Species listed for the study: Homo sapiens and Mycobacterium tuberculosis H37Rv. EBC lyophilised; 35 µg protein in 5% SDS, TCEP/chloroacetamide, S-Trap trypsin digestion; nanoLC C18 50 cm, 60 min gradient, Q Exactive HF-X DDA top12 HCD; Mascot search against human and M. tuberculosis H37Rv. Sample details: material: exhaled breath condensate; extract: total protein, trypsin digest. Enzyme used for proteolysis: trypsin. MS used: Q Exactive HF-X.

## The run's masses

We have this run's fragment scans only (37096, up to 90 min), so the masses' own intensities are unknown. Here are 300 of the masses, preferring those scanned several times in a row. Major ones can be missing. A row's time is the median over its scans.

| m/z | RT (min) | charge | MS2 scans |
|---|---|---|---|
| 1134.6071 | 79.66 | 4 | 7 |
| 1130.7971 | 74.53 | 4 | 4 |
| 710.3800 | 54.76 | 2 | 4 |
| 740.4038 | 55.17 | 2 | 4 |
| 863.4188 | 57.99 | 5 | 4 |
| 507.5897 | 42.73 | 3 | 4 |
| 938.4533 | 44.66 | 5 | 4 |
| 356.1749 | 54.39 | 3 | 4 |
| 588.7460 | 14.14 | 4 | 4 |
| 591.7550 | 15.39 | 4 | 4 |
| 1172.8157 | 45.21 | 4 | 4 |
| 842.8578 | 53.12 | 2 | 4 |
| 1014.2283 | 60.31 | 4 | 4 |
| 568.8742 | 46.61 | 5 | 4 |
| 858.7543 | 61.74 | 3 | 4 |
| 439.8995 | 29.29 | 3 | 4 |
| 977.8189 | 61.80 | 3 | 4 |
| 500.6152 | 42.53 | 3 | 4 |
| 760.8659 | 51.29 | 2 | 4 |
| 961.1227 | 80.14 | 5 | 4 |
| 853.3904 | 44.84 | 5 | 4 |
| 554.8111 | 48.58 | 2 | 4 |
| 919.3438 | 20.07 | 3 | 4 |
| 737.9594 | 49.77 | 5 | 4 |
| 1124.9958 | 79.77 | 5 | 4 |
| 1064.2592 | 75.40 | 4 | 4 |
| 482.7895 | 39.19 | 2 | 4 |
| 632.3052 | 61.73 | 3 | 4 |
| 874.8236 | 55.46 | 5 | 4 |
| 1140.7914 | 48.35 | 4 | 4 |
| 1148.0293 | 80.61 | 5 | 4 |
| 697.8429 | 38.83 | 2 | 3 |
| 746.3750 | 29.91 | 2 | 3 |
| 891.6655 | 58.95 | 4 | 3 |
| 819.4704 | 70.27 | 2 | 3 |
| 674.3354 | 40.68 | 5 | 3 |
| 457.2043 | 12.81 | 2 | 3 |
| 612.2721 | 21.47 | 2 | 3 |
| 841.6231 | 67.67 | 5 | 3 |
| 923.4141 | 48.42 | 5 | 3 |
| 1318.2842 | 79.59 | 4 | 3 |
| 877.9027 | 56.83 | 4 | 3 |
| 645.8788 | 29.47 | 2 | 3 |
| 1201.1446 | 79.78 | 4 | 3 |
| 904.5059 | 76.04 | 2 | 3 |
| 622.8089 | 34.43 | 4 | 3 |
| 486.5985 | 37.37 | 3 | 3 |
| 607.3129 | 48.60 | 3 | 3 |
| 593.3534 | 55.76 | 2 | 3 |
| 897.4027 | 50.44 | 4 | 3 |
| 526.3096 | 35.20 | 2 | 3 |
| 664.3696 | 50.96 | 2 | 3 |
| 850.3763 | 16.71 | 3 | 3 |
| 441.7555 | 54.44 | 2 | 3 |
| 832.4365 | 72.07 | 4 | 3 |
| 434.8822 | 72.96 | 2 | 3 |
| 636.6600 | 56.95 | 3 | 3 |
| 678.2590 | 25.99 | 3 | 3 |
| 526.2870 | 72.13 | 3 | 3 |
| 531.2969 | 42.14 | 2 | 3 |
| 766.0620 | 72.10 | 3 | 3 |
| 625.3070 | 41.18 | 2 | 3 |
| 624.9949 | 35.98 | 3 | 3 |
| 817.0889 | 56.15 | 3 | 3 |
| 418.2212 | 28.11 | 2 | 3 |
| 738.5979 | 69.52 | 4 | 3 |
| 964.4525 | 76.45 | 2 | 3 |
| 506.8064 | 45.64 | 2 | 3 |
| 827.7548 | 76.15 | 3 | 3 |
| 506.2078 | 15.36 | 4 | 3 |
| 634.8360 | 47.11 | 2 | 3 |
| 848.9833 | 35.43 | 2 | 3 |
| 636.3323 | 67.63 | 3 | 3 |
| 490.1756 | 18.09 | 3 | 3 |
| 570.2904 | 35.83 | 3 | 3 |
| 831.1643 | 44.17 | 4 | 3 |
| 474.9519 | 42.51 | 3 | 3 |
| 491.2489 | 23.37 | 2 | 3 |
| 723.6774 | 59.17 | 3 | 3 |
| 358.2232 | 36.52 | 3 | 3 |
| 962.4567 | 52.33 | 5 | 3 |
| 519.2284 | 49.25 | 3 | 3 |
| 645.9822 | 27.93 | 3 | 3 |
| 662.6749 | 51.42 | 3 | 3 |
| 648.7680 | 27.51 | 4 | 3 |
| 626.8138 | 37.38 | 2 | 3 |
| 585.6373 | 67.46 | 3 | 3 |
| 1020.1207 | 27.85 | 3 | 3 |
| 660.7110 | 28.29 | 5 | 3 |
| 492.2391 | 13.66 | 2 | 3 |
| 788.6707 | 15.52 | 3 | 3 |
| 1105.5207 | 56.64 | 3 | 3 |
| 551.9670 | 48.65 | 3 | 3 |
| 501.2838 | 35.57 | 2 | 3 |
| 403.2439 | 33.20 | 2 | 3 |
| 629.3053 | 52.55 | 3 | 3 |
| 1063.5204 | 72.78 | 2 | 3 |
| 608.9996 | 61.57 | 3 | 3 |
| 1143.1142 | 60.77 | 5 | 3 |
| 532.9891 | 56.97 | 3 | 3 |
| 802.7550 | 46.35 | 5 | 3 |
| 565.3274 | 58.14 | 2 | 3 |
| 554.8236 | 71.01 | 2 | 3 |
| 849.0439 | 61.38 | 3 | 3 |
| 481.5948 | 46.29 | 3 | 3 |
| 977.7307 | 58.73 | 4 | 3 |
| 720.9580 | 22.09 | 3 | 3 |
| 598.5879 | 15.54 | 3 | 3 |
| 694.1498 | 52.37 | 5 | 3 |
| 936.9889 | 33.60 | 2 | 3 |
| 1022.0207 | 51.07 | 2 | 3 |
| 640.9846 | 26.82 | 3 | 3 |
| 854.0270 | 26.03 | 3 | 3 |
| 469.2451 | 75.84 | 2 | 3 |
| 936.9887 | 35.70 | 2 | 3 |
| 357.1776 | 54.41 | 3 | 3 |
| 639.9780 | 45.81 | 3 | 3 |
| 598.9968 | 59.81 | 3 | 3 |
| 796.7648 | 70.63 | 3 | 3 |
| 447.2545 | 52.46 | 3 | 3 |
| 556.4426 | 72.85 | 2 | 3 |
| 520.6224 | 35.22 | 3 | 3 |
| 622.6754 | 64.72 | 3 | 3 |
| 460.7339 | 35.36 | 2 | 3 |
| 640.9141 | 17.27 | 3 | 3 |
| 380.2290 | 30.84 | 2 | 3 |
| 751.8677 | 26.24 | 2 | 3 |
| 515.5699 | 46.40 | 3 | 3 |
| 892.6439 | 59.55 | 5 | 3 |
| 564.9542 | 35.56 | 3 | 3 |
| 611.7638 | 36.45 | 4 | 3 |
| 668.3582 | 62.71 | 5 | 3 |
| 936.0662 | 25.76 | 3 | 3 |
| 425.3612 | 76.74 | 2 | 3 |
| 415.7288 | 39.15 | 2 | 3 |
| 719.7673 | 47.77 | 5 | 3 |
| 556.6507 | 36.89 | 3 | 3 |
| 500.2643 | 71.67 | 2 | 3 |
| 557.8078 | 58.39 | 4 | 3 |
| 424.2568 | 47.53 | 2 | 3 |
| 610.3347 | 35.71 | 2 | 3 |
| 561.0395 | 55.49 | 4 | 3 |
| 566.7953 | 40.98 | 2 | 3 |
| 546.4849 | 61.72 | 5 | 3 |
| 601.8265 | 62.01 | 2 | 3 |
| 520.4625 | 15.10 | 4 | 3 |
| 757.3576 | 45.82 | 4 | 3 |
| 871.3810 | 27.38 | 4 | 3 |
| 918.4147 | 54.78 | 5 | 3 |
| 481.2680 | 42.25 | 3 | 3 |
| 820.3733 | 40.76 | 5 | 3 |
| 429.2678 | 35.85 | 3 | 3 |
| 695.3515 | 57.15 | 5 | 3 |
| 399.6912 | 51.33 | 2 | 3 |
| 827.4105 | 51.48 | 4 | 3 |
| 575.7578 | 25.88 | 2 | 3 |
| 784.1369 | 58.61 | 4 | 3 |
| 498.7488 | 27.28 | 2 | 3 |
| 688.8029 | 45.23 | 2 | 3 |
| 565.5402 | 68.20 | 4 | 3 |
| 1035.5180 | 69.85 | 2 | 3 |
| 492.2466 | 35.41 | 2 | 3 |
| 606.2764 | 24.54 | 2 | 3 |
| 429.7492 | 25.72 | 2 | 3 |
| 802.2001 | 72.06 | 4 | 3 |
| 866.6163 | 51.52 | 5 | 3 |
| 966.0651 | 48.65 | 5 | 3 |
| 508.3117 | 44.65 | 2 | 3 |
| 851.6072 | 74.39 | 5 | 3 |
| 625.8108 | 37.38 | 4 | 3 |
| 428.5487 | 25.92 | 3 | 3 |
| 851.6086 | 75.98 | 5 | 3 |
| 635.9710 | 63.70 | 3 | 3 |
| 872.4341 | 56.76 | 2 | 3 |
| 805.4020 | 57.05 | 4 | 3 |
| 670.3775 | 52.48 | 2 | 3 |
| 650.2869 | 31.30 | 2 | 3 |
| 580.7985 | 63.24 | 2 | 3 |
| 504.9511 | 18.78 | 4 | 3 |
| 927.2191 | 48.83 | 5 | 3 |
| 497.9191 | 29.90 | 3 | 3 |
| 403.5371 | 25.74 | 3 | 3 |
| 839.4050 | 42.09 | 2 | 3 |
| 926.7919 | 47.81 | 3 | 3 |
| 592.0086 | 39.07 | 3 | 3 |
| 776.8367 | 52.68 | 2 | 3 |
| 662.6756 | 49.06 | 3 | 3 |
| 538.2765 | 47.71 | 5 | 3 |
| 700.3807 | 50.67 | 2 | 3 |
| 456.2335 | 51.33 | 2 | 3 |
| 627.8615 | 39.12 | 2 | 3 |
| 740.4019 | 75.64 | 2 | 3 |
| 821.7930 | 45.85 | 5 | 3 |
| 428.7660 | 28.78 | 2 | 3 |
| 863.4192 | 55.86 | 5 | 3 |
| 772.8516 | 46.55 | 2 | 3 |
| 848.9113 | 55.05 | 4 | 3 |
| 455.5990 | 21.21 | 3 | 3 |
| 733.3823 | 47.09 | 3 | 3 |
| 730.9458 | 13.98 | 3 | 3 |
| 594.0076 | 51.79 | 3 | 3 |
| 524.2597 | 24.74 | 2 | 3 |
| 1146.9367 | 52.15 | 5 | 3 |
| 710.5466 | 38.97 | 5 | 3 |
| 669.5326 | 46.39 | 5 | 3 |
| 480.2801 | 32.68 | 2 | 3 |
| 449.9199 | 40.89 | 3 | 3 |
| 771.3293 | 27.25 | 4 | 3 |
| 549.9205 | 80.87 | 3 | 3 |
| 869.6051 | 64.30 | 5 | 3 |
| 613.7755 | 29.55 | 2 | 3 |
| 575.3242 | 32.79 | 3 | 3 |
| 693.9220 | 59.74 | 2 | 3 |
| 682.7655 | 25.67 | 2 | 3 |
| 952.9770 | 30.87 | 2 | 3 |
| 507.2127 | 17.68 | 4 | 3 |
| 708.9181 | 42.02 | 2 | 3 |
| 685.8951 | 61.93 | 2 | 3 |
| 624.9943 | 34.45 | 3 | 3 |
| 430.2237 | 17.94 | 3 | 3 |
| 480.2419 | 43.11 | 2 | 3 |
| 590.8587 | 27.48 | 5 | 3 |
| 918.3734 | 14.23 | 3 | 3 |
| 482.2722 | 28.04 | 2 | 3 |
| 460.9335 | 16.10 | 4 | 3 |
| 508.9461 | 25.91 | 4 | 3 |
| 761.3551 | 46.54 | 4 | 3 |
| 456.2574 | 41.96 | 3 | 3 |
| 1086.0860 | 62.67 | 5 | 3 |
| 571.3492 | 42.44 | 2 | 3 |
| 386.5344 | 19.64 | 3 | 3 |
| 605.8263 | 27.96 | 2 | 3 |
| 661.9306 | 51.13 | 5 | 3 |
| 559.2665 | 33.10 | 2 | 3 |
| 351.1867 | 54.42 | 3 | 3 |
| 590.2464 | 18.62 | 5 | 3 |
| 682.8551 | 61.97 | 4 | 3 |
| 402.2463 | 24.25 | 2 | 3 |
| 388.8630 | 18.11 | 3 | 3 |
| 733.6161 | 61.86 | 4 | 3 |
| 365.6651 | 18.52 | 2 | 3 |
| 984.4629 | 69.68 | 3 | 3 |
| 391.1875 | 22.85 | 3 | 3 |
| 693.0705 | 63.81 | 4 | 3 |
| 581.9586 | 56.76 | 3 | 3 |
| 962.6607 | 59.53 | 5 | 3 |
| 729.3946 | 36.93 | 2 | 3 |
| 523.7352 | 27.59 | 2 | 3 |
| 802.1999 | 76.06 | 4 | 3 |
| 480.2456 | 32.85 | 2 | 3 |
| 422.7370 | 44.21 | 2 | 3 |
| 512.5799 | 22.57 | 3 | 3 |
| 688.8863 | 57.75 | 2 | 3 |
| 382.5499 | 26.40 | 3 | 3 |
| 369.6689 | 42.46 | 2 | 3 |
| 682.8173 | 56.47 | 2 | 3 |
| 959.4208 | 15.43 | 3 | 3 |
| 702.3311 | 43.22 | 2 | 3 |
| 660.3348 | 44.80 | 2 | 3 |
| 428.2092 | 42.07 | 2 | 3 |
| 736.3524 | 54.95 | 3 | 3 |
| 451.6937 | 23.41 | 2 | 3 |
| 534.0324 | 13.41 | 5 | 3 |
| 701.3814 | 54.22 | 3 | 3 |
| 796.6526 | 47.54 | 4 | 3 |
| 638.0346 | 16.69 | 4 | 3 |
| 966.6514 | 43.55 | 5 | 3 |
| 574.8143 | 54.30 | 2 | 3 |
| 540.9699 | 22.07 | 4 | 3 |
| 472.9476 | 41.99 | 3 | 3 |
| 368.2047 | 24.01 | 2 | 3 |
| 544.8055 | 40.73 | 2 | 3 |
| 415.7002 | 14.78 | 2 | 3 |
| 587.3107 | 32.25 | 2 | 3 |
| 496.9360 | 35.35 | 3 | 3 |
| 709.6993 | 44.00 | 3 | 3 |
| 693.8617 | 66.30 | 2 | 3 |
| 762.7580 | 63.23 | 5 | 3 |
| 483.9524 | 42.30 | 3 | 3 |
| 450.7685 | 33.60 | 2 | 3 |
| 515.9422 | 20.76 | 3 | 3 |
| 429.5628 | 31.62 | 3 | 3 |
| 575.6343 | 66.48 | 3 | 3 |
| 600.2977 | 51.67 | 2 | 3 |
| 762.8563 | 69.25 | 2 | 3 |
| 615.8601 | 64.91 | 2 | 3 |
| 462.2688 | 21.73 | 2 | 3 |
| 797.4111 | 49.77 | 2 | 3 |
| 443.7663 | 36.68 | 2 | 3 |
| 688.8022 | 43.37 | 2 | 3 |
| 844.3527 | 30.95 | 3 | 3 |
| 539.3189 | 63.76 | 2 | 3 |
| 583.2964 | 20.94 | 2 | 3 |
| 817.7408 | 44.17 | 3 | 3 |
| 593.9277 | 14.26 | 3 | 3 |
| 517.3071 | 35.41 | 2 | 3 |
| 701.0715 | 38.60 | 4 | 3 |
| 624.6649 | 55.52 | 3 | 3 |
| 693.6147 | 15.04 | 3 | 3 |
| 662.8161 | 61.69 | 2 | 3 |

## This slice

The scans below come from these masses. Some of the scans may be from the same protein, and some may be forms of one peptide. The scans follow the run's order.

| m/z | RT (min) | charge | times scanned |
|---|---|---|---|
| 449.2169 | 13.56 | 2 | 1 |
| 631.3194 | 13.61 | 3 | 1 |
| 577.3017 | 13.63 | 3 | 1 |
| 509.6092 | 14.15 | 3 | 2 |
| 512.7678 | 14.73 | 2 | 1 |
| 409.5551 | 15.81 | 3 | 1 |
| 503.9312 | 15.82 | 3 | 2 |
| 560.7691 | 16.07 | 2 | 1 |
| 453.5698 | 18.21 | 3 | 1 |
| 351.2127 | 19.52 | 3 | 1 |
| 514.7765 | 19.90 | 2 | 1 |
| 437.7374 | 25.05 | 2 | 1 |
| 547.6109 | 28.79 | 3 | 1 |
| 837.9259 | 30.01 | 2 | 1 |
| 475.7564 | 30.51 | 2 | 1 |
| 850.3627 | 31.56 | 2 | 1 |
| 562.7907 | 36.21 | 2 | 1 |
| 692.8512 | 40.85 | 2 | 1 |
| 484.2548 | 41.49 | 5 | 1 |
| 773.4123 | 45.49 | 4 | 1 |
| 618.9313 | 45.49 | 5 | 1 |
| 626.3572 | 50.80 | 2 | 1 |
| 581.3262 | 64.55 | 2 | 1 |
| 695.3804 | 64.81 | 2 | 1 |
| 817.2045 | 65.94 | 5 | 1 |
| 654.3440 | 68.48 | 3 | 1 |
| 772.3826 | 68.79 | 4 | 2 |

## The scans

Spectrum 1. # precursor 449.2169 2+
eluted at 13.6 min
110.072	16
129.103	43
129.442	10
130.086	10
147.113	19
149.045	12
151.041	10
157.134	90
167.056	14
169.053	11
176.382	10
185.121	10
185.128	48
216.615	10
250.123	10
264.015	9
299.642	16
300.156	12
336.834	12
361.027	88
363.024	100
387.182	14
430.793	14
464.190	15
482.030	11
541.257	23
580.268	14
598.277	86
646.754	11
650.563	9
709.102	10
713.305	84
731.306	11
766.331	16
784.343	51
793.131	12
Ion assignments: 110.072 (imm H); 129.103 (y1-18); 130.086 (y1-17); 147.113 (y1); 157.134 (a2); 185.128 (b2); 250.123 (y2); 299.642 (y6(2+)); 300.156 (b3); 387.182 (y3); 541.257 (y5); 598.277 (y6); 713.305 (y7); 766.331 (y8-18); 784.343 (y8)
Candidate peptides:
- LADGPGHCK, 0.99
From: CD5 antigen-like (CD5L, O43866)

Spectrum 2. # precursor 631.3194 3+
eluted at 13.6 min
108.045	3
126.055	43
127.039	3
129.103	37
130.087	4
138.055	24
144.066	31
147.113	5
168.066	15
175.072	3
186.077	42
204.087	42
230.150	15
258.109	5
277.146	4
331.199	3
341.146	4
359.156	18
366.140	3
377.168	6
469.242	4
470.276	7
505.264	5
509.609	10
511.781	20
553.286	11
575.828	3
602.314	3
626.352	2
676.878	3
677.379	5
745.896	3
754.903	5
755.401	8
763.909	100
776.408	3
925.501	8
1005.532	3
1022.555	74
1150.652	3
Ion assignments: 138.055 (HexNAc fragment oxonium); 144.066 (HexNAc fragment oxonium); 168.066 (HexNAc-2H2O oxonium); 175.072 (b2); 186.077 (HexNAc-H2O oxonium); 204.087 (HexNAc oxonium); 230.150 (int TK); 258.109 (b3-18); 277.146 (y5(2+)); 331.199 (int TTK); 359.156 (b4-18); 366.140 (HexHexNAc oxonium); 377.168 (b4); 470.276 (int KPPF); 505.264 (b5); 509.609 (Y0(3+)); 511.781 (y9(2+)); 553.286 (y5); 575.828 (y10(2+)); 602.314 (b6); 626.352 (y11(2+)); 676.878 (y12(2+)); 677.379 (y12(2+)+i); 763.909 (Y0(2+)); 925.501 (y8); 1005.532 (y9-17); 1022.555 (y9); 1150.652 (y10)
Candidate peptides:
- SSTTKPPFKPHGSR with O-linked sugar of composition HexNAc1Hex1 (+365.132 Da); the site is not settled, 0.90
From: Histidine-rich glycoprotein (HRG, P04196)

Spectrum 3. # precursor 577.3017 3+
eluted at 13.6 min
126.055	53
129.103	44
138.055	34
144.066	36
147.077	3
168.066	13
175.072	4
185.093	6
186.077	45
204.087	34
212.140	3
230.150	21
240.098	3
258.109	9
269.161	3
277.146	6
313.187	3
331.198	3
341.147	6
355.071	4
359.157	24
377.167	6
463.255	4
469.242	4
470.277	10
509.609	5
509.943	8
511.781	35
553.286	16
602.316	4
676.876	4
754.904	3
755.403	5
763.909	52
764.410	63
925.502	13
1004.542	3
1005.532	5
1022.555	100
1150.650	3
Ion assignments: none made
Candidate peptides: no peptide assigned

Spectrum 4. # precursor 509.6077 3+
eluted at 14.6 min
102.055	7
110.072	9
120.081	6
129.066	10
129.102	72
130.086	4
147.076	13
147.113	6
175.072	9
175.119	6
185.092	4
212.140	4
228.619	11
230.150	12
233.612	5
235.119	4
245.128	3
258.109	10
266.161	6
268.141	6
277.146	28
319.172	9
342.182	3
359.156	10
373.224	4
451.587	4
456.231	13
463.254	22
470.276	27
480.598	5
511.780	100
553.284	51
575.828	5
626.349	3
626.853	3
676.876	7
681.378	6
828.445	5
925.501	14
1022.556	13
Ion assignments: 110.072 (imm H); 120.081 (imm F); 147.076 (a2); 175.072 (b2); 175.119 (y1); 212.140 (int TK-18); 228.619 (y4(2+)); 230.150 (int TK); 235.119 (int PH); 245.128 (int PF); 258.109 (b3-18); 268.141 (y5-18(2+)); 277.146 (y5(2+)); 319.172 (y3); 342.182 (int PPF); 359.156 (b4-18); 373.224 (int PFK); 451.587 (y12(3+)); 456.231 (y4); 463.254 (y8(2+)); 470.276 (int KPPF); 480.598 (y13(3+)); 511.780 (y9(2+)); 553.284 (y5); 575.828 (y10(2+)); 626.349 (y11(2+)); 626.853 (y11(2+)+i); 676.876 (y12(2+)); 681.378 (y6); 828.445 (y7); 925.501 (y8); 1022.556 (y9)
Candidate peptides:
- SSTTKPPFKPHGSR, 0.99
From: Histidine-rich glycoprotein (HRG, P04196)

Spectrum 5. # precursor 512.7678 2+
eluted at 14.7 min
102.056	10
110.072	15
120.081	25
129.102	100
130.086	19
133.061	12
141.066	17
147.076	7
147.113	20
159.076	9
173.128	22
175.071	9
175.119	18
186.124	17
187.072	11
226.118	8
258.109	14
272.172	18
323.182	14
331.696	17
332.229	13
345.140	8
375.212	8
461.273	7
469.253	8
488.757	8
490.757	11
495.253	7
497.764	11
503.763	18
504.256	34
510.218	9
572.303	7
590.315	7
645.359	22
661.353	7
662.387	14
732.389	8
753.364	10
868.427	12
Ion assignments: 110.072 (imm H); 147.076 (a2); 175.071 (b2); 175.119 (y1); 258.109 (b3-18); 272.172 (y2); 323.182 (y5-17(2+)); 331.696 (y5(2+)); 345.140 (b4-18); 375.212 (y6(2+)); 469.253 (y8(2+)); 503.763 (precursor-18(2+)); 504.256 (precursor-17(2+)); 645.359 (y5-17); 662.387 (y5); 732.389 (y6-17); 753.364 (b7)
Candidate peptides:
- SSTSPHRPR, 0.99
From: Plasminogen (PLG, P00747)

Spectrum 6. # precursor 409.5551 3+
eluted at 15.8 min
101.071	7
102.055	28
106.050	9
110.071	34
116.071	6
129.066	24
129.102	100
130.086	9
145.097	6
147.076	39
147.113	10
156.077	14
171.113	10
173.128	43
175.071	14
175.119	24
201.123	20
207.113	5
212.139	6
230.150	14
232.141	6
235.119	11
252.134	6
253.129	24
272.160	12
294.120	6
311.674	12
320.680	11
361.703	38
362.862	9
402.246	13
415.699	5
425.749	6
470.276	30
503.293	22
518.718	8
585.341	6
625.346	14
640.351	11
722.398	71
Against scan 4, this peptide measures about 300.16 Da lighter. Recurring here: that scan's b2. Shifted by that mass, divided by the ion's charge: that scan's y4 to 156.077 (y1 here), y5 to 253.129 (y2 here), y8 to 625.346 (y5 here), y9 to 722.398 (y6 here), y9(2+) to 361.703 (y6(2+) here).
Ion assignments: 110.071 (imm H); 147.076 (a2); 156.077 (y1); 175.071 (b2); 235.119 (y2-18); 253.129 (y2); 361.703 (y6(2+)); 425.749 (y7(2+)); 470.276 (int KPPF); 625.346 (y5); 722.398 (y6)
Candidate peptides:
- SSTTKPPFKPH, 0.99
From: Histidine-rich glycoprotein (HRG, P04196)

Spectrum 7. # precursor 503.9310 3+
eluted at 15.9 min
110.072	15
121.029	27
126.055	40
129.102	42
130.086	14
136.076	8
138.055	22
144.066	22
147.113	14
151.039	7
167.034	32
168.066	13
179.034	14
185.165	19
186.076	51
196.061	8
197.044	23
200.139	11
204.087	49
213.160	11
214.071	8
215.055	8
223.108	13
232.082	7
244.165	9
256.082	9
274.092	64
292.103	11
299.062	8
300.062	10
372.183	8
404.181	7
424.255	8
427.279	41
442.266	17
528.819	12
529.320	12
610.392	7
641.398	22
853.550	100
Ion assignments: 129.102 (y1-18); 130.086 (y1-17); 138.055 (HexNAc fragment oxonium); 144.066 (HexNAc fragment oxonium); 147.113 (y1); 168.066 (HexNAc-2H2O oxonium); 185.165 (a2); 186.076 (HexNAc-H2O oxonium); 200.139 (int AK); 204.087 (HexNAc oxonium); 213.160 (b2); 244.165 (y2); 274.092 (NeuAc-H2O oxonium); 292.103 (NeuAc oxonium); 424.255 (y4-18); 427.279 (Y0(2+)); 442.266 (y4); 528.819 (Y1(2+)); 529.320 (Y1(2+)+i); 610.392 (b6); 641.398 (y6); 853.550 (Y0)
Candidate peptides:
- VLAKPT[Glycan:O-HexNAc1Hex1NeuAc1]PK, 0.90
From: Proteoglycan 4 (PRG4, Q92954)

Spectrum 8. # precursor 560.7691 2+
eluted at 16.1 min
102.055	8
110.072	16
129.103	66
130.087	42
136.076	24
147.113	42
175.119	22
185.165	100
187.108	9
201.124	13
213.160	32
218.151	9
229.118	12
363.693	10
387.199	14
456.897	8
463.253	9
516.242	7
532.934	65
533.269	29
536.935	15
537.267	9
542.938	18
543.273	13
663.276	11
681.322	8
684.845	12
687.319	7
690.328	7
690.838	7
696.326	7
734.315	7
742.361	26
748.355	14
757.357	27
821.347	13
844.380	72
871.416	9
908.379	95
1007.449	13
Ion assignments: 102.055 (imm E); 175.119 (y1); 185.165 (a2); 213.160 (b2); 387.199 (y3); 516.242 (y4); 663.276 (y5); 734.315 (y6); 821.347 (y7); 844.380 (y8-64); 908.379 (y8); 1007.449 (y9)
Candidate peptides:
- IVSSAM[Oxidation]EPDR, 0.99
From: Complement factor H (CFH, P08603)

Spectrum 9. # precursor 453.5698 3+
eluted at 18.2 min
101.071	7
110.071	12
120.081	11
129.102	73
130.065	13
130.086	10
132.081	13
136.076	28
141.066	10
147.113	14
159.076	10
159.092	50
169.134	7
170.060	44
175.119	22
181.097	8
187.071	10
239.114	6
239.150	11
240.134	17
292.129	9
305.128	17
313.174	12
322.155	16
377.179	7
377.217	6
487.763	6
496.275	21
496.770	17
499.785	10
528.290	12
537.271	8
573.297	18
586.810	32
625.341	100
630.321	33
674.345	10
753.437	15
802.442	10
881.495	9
Ion assignments: 101.071 (imm Q); 136.076 (imm Y); 159.092 (imm W); 175.119 (y1); 292.129 (int YQ); 313.174 (y6(2+)); 322.155 (a2); 496.770 (y9-17(2+)); 528.290 (y5); 586.810 (y10(2+)); 625.341 (y6); 753.437 (y7); 881.495 (y8)
Candidate peptides:
- WYQQKPGQAPR, 0.99
From: Immunoglobulin kappa variable 3-20 (IGKV3-20, P01619) (or a close relative)

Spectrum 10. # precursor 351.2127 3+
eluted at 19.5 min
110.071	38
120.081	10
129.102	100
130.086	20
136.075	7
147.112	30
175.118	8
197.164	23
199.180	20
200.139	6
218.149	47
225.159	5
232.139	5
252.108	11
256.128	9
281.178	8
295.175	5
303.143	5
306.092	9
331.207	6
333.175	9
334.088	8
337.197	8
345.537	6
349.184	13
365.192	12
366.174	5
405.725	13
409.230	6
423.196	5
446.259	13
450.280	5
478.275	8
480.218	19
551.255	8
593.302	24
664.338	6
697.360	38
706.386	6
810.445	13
Ion assignments: 110.071 (imm H); 129.102 (y1-18); 130.086 (y1-17); 147.112 (y1); 200.139 (y2-18); 218.149 (y2); 225.159 (b2-17); 295.175 (b5-17(2+)); 337.197 (y6(2+)); 345.537 (precursor-17(3+)); 365.192 (int HQV); 405.725 (y7(2+)); 409.230 (b7-17(2+)); 446.259 (y4); 480.218 (int HQVD); 810.445 (y7)
Candidate peptides:
- LKHQVDLAK, 0.98
From: Dystonin (DST, Q03001)

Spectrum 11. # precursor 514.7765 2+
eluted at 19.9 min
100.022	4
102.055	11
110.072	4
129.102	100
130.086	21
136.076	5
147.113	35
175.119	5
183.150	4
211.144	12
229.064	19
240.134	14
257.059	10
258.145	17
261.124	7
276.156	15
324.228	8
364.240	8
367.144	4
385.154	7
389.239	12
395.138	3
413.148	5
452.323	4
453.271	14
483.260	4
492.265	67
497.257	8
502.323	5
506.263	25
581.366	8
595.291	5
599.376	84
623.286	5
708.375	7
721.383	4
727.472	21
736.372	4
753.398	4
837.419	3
Ion assignments: 102.055 (imm E); 129.102 (y1-18); 130.086 (y1-17); 147.113 (y1); 258.145 (y2-18); 276.156 (y2); 324.228 (int PII); 389.239 (y3); 413.148 (b4-17); 453.271 (int PIIE); 502.323 (y4); 506.263 (precursor-17(2+)); 581.366 (y5-18); 599.376 (y5); 623.286 (b6-17); 736.372 (b7-17); 753.398 (b7)
Candidate peptides:
- NPSMPIIEK, 0.35
- NPSMIPIEK, 0.30
- none of these, 0.35
Two adjacent residues could be the other way round.

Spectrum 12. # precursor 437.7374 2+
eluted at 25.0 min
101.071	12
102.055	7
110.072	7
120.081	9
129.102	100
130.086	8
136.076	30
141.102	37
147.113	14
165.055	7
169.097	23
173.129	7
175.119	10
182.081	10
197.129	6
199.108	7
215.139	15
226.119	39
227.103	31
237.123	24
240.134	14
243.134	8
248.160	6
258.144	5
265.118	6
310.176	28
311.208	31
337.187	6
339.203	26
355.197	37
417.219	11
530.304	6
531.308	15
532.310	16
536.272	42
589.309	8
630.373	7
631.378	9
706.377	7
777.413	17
Ion assignments: 102.055 (imm E); 136.076 (imm Y); 141.102 (a2); 169.097 (b2); 182.081 (y1); 226.119 (b3); 310.176 (y2); 311.208 (a4); 337.187 (int PEK-18); 339.203 (b4); 355.197 (int PEK); 536.272 (y4); 706.377 (y6); 777.413 (y7)
Candidate peptides:
- PAGLPEKY, 0.99
From: Serum amyloid A-2 protein (SAA2, P0DJI9) (or a close relative)

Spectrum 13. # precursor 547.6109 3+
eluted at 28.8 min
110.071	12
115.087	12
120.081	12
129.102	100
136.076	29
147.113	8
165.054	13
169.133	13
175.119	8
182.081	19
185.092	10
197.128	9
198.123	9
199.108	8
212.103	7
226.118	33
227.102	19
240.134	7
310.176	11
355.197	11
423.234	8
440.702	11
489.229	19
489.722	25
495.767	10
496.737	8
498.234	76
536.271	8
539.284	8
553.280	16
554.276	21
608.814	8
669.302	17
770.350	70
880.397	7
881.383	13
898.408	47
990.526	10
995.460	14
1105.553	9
Compared with scan 12, this peptide measures about 766.35 Da heavier. Recurring here: that scan's y1, y2 and y4. Shifted by that mass: that scan's b4 to 1105.553 (b10 here).
Ion assignments: 110.071 (imm H); 120.081 (imm F); 136.076 (imm Y); 182.081 (y1); 185.092 (a2); 310.176 (y2); 496.737 (b9(2+)); 536.271 (y4); 553.280 (b10(2+)); 1105.553 (b10)
Candidate peptides:
- DPNHFRPAGLPEKY, 0.90
From: Serum amyloid A-2 protein (SAA2, P0DJI9) (or a close relative)
Looks chimeric with: VPQTDMTFR, charge 2, m/z 547.77; its peaks: 175.119 (y1); 197.128 (b2); 423.234 (y3); 554.276 (y4); 669.302 (y5); 770.350 (y6); 898.408 (y7); 995.460 (y8)

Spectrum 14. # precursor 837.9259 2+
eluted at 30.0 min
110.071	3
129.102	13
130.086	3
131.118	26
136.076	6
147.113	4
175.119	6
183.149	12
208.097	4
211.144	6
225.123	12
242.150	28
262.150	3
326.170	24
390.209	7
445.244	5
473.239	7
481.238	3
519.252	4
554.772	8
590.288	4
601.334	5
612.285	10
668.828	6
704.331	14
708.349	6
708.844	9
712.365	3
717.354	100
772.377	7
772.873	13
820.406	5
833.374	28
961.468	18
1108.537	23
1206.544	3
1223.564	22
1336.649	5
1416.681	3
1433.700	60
Ion assignments: 175.119 (y1); 183.149 (int PL-28); 211.144 (int PL); 225.123 (b2-17); 242.150 (b2); 262.150 (y2); 326.170 (int PLD); 390.209 (y3); 473.239 (int PLDF); 481.238 (y8(2+)); 519.252 (y4); 554.772 (y9(2+)); 590.288 (y5); 601.334 (int PLDFK); 612.285 (y10(2+)); 668.828 (y11(2+)); 704.331 (y6); 708.349 (y12-18(2+)); 708.844 (y12-17(2+)); 717.354 (y12(2+)); 772.377 (y13-18(2+)); 772.873 (y13-17(2+)); 833.374 (y7); 961.468 (y8); 1108.537 (y9); 1206.544 (y10-17); 1223.564 (y10); 1336.649 (y11); 1416.681 (y12-17); 1433.700 (y12)
Candidate peptides:
- LQPLDFKENAEQSR, 0.99
From: Antithrombin-III (SERPINC1, P01008)

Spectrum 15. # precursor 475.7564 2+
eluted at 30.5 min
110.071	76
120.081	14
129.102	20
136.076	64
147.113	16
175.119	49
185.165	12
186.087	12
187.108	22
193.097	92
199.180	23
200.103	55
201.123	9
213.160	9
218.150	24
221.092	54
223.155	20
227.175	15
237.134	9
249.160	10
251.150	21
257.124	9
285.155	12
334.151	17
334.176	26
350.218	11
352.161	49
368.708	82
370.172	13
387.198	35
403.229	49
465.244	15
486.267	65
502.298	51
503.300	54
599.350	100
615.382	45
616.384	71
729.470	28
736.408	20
Ion assignments: 110.071 (imm H); 175.119 (y1); 187.108 (a2); 334.151 (b3-18); 350.218 (int VHL); 352.161 (b3); 368.708 (y6(2+)); 370.172 (y3-17); 387.198 (y3); 465.244 (b4); 486.267 (y4); 599.350 (y5); 736.408 (y6)
Candidate peptides:
- DVHLVPDR, 0.99
From: Complement factor H (CFH, P08603)

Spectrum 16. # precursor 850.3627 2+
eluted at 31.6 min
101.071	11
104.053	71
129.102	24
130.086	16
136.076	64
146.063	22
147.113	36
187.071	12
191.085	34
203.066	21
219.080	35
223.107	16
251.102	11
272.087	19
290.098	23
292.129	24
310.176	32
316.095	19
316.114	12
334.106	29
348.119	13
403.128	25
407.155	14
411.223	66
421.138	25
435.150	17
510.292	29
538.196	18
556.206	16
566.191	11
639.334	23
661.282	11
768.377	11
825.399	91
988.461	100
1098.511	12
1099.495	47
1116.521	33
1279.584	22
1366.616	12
Ion assignments: 101.071 (imm Q); 104.053 (imm M); 129.102 (y1-18); 130.086 (y1-17); 136.076 (imm Y); 147.113 (y1); 187.071 (int GE); 191.085 (a2); 203.066 (int SD); 219.080 (b2); 223.107 (int SY-28); 251.102 (int SY); 272.087 (int SDS-18); 290.098 (int SDS); 292.129 (int YQ); 310.176 (y2); 316.095 (b3-18); 316.114 (int GEE); 334.106 (b3); 403.128 (b4-18); 411.223 (y3); 421.138 (b4); 510.292 (y4); 566.191 (b5-18); 639.334 (y5); 768.377 (y6); 825.399 (y7); 988.461 (y8); 1098.511 (y9-18); 1099.495 (y9-17); 1116.521 (y9); 1279.584 (y10); 1366.616 (y11)
Candidate peptides:
- MSDSYQYGEEVTYK, 0.99
From: Complement factor H (CFH, P08603)

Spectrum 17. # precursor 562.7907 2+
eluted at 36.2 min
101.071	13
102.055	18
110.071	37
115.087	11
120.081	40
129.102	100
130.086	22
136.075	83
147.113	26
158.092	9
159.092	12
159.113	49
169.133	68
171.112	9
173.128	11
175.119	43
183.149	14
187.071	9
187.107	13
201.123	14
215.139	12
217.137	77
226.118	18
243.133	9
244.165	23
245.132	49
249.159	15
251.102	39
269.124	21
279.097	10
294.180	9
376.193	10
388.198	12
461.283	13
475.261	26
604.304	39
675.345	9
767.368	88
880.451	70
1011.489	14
Ion assignments: 102.055 (imm E); 136.075 (imm Y); 158.092 (y1-17); 159.113 (int VS-28); 175.119 (y1); 187.107 (int VS); 217.137 (a2); 245.132 (b2); 376.193 (y3); 475.261 (y4); 604.304 (y5); 767.368 (y6); 880.451 (y7); 1011.489 (y8)
Candidate peptides:
- LMIYEVSNR, 0.99
From: Immunoglobulin lambda variable 2-14 (IGLV2-14, P01704) (or a close relative)

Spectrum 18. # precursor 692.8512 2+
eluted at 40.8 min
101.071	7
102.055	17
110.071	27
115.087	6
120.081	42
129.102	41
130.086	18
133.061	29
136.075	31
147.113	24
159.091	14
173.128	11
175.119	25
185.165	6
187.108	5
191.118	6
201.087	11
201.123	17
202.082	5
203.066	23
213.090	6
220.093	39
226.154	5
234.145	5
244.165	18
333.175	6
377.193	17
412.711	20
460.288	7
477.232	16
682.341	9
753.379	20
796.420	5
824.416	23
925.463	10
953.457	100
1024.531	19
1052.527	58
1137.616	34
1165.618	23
Ion assignments: 102.055 (imm E); 133.061 (y1); 159.091 (imm W); 173.128 (int IS-28); 201.087 (int AE); 201.123 (int IS); 202.082 (y2-18); 203.066 (y2-17); 220.093 (y2); 333.175 (y3); 377.193 (b8(2+)); 412.711 (b9(2+)); 477.232 (b10(2+)); 682.341 (b7); 753.379 (b8); 796.420 (a9); 824.416 (b9); 925.463 (a10); 953.457 (b10); 1024.531 (a11); 1052.527 (b11); 1137.616 (a12); 1165.618 (b12)
Candidate peptides:
- RGPGGAWAAEVISN, 0.99
From: Serum amyloid A-2 protein (SAA2, P0DJI9)

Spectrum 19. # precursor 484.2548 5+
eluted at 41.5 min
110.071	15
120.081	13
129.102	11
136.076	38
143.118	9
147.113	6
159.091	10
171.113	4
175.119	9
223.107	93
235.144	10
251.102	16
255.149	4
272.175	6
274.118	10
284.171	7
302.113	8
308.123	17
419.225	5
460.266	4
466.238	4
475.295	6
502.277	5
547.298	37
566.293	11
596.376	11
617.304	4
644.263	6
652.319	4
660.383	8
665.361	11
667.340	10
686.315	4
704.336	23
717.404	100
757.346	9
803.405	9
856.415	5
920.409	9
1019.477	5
Ion assignments: 110.071 (imm H); 120.081 (imm F); 129.102 (y1-18); 136.076 (imm Y); 143.118 (int GI-28); 147.113 (y1); 171.113 (int GI); 284.171 (y2); 502.277 (y4); 596.376 (b6); 617.304 (y5); 704.336 (y6); 803.405 (y7)
Candidate peptides:
- SKLPGIVAEGRDDLYVSDAFHK, 0.90
From: Antithrombin-III (SERPINC1, P01008)

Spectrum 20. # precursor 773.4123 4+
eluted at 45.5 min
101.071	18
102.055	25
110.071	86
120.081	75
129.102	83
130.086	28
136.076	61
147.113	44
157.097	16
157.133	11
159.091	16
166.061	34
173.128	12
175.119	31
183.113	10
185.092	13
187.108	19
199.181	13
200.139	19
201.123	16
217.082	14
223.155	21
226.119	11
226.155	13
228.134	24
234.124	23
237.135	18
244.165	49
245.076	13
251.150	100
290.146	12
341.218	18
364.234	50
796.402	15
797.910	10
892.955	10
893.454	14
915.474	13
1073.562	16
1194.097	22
Ion assignments: 101.071 (imm Q); 102.055 (imm E); 110.071 (imm H); 120.081 (imm F); 129.102 (y1-18); 130.086 (y1-17); 147.113 (y1); 200.139 (int LN-28); 223.155 (a2); 228.134 (int LN); 237.135 (int HV); 251.150 (b2); 341.218 (int LLN); 364.234 (b3); 796.402 (y22(3+)); 915.474 (y16(2+)); 1073.562 (y10); 1194.097 (y22(2+))
Candidate peptides:
- LHLLNIGGSQDIHVVHFHGQTLLENGNK, 0.60
- none of these, 0.40
From: Coagulation factor V (F5, P12259), if the peptide is right

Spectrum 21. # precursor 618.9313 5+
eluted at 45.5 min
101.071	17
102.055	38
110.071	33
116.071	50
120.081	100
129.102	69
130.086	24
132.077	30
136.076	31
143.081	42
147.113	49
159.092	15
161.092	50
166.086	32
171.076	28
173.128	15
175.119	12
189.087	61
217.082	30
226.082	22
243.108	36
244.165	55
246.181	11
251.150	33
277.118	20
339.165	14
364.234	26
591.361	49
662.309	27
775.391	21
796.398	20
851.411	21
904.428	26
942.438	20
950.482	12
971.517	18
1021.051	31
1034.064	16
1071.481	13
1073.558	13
Ion assignments: 101.071 (imm Q); 102.055 (imm E); 110.071 (imm H); 120.081 (imm F); 129.102 (y1-18); 130.086 (y1-17); 147.113 (y1); 251.150 (b2); 364.234 (b3); 591.361 (b5); 796.398 (y22(3+)); 1073.558 (y10)
Candidate peptides:
- LHLLNIGGSQDIHVVHFHGQTLLENGNK, 0.60
- none of these, 0.40
From: Coagulation factor V (F5, P12259), if the peptide is right

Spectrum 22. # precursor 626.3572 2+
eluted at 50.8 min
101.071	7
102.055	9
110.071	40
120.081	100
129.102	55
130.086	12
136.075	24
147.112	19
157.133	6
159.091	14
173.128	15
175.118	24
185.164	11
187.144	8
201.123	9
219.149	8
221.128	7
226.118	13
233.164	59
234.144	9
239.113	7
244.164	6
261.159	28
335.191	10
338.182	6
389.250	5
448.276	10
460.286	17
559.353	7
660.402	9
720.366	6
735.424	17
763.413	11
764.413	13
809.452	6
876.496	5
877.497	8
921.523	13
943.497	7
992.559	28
Ion assignments: none made
Candidate peptides: unassigned

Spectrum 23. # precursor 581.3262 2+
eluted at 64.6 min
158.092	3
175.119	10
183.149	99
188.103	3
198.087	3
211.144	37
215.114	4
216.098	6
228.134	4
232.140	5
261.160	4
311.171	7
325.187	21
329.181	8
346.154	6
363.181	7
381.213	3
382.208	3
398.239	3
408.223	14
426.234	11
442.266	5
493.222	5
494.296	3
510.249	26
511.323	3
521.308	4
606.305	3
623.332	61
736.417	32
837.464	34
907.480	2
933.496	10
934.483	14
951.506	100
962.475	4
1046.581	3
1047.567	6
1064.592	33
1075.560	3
Ion assignments: 158.092 (y1-17); 175.119 (y1); 183.149 (a2); 188.103 (int NT-28); 198.087 (int NT-18); 211.144 (b2); 215.114 (y2-17); 216.098 (int NT); 228.134 (int LN); 232.140 (y2); 261.160 (int IF); 311.171 (int LNT-18); 325.187 (b3); 329.181 (int LNT); 346.154 (y3-17); 363.181 (y3); 398.239 (a4); 408.223 (b4-18); 426.234 (b4); 442.266 (int LNTI); 493.222 (y4-17); 510.249 (y4); 521.308 (b5-18); 606.305 (y5-17); 623.332 (y5); 736.417 (y6); 837.464 (y7); 933.496 (y8-18); 934.483 (y8-17); 951.506 (y8); 1046.581 (y9-18); 1047.567 (y9-17); 1064.592 (y9)
Candidate peptides:
- PLNTIIFMGR, 0.99
From: Antithrombin-III (SERPINC1, P01008)

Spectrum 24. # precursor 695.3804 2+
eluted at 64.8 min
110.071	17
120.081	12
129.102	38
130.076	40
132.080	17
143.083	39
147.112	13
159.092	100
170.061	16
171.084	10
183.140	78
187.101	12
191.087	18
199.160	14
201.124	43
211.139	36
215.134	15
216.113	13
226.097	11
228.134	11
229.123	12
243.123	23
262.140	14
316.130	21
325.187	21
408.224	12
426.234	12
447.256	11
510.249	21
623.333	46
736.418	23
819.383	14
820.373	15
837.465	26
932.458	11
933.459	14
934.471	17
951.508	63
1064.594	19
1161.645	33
Compared with scan 23, this peptide measures about 228.11 Da heavier. Recurring here: that scan's y4, y5, y6, y7, y8 and y9.
Ion assignments: 120.081 (imm F); 201.124 (a2); 325.187 (int PLN); 426.234 (int PLNT); 510.249 (y4); 623.333 (y5); 736.418 (y6); 837.465 (y7); 951.508 (y8); 1064.594 (y9); 1161.645 (y10)
Candidate peptides:
- EVPLNTIIFMGR, 0.99
From: Antithrombin-III (SERPINC1, P01008)

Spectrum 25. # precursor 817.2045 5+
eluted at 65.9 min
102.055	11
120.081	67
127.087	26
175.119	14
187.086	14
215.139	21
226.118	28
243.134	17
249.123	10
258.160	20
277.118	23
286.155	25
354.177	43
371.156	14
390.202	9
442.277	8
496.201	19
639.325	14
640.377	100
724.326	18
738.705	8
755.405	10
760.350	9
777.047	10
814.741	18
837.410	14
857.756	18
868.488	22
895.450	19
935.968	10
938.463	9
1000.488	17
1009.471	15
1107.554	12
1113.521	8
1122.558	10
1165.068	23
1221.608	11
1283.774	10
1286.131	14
Ion assignments: none made
Candidate peptides: unidentified

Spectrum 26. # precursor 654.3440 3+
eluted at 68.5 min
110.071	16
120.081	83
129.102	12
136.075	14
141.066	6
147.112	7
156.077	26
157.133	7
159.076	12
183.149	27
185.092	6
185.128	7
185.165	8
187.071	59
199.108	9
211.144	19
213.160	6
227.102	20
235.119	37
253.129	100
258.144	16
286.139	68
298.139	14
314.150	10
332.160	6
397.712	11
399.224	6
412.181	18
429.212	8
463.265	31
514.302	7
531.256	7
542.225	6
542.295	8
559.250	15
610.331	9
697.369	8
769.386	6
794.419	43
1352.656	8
Ion assignments: 110.071 (imm H); 120.081 (imm F); 156.077 (y1); 159.076 (a2); 183.149 (int LP-28); 185.092 (int PS); 185.165 (int VL-28); 187.071 (b2); 199.108 (int PE-28); 211.144 (int LP); 213.160 (int VL); 227.102 (int PE); 235.119 (y2-18); 253.129 (y2); 258.144 (a3); 286.139 (b3); 298.139 (int PEA); 314.150 (int FPS-18); 332.160 (int FPS); 397.712 (y7(2+)); 399.224 (b4); 412.181 (int PEAN); 429.212 (int PSFP); 463.265 (y4); 542.295 (int PSFPL); 559.250 (int PEANF); 610.331 (y5); 697.369 (y6); 794.419 (y7); 1352.656 (y12)
Candidate peptides:
- GEVLPLPEANFPSFPLPH, 0.99
From: Histidine-rich glycoprotein (HRG, P04196)

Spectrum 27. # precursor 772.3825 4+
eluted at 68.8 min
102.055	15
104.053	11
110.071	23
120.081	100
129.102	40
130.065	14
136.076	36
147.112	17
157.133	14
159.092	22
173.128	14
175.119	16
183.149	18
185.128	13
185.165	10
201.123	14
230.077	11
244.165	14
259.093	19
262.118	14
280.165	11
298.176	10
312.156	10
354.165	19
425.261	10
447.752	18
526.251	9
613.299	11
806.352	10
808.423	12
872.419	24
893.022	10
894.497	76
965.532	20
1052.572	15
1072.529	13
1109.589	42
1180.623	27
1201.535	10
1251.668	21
Ion assignments: 102.055 (a1); 104.053 (imm M); 110.071 (imm H); 120.081 (imm F); 157.133 (int LA-28); 175.119 (y1); 185.128 (int LA); 230.077 (int DN); 259.093 (b2); 262.118 (int FN); 312.156 (int DPV); 354.165 (b3-18); 425.261 (y3); 447.752 (y7(2+)); 526.251 (b5-18); 806.352 (b7); 894.497 (y7); 965.532 (y8); 1052.572 (y9); 1109.589 (y10); 1180.623 (y11); 1251.668 (y12)
Candidate peptides:
- EELATFDPVDNIVFNMAAGSAPMQLHLR, 0.90
From: Apolipoprotein M (APOM, O95445)

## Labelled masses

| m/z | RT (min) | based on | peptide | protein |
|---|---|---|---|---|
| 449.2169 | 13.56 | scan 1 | LADGPGHCK | CD5L |
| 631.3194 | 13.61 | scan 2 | SSTTKPPFKPHGSR with O-linked sugar of composition HexNAc1Hex1 (+365.132 Da) (unlocalised) | HRG |
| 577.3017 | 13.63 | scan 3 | unlabelled | - |
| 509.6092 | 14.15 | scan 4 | SSTTKPPFKPHGSR | HRG |
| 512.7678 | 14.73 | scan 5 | SSTSPHRPR | PLG |
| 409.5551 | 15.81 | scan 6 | SSTTKPPFKPH | HRG |
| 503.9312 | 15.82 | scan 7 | VLAKPT[Glycan:O-HexNAc1Hex1NeuAc1]PK | PRG4 |
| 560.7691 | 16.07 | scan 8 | IVSSAM[Oxidation]EPDR | CFH |
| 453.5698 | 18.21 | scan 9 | WYQQKPGQAPR | IGKV3-20 (or a close relative) |
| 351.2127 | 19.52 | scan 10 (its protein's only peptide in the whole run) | LKHQVDLAK | DST (rests on one peptide) |
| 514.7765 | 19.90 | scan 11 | NPSMPIIEK (only a guess) | - |
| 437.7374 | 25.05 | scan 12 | PAGLPEKY | SAA2 (or a close relative) |
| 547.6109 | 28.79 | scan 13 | DPNHFRPAGLPEKY | SAA2 (or a close relative) |
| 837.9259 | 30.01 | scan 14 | LQPLDFKENAEQSR | SERPINC1 |
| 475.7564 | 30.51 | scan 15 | DVHLVPDR | CFH |
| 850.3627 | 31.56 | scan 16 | MSDSYQYGEEVTYK | CFH |
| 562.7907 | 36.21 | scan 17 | LMIYEVSNR | IGLV2-14 (or a close relative) |
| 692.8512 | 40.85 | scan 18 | RGPGGAWAAEVISN | SAA2 |
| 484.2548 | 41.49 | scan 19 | SKLPGIVAEGRDDLYVSDAFHK | SERPINC1 |
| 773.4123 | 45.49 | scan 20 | LHLLNIGGSQDIHVVHFHGQTLLENGNK (uncertain) | F5, if the peptide is right |
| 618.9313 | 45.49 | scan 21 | LHLLNIGGSQDIHVVHFHGQTLLENGNK (uncertain) | F5, if the peptide is right |
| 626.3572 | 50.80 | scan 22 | unlabelled | - |
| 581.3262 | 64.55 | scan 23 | PLNTIIFMGR | SERPINC1 |
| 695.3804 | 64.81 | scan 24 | EVPLNTIIFMGR | SERPINC1 |
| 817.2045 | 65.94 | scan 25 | unlabelled | - |
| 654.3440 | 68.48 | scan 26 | GEVLPLPEANFPSFPLPH | HRG |
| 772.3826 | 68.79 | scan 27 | EELATFDPVDNIVFNMAAGSAPMQLHLR | APOM |

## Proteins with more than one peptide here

- Scans 2, 4, 6 and 26: 3 peptides of Histidine-rich glycoprotein (HRG, P04196). These scans cover residues 271-284 and 467-484 of its 525 residues.
- Scans 8, 15 and 16: 3 peptides of Complement factor H (CFH, P08603). These scans cover residues 157-166, 575-582 and 945-958 of its 1231 residues.
- Scans 12, 13 and 18: 3 peptides of Serum amyloid A-2 protein (SAA2, P0DJI9). These scans cover residues 65-78 and 109-122 of its 122 residues. 2 of the peptides could also come from a close relative.
- Scans 14, 19, 23 and 24: 4 peptides of Antithrombin-III (SERPINC1, P01008). These scans cover residues 202-215, 381-402 and 446-457 of its 464 residues.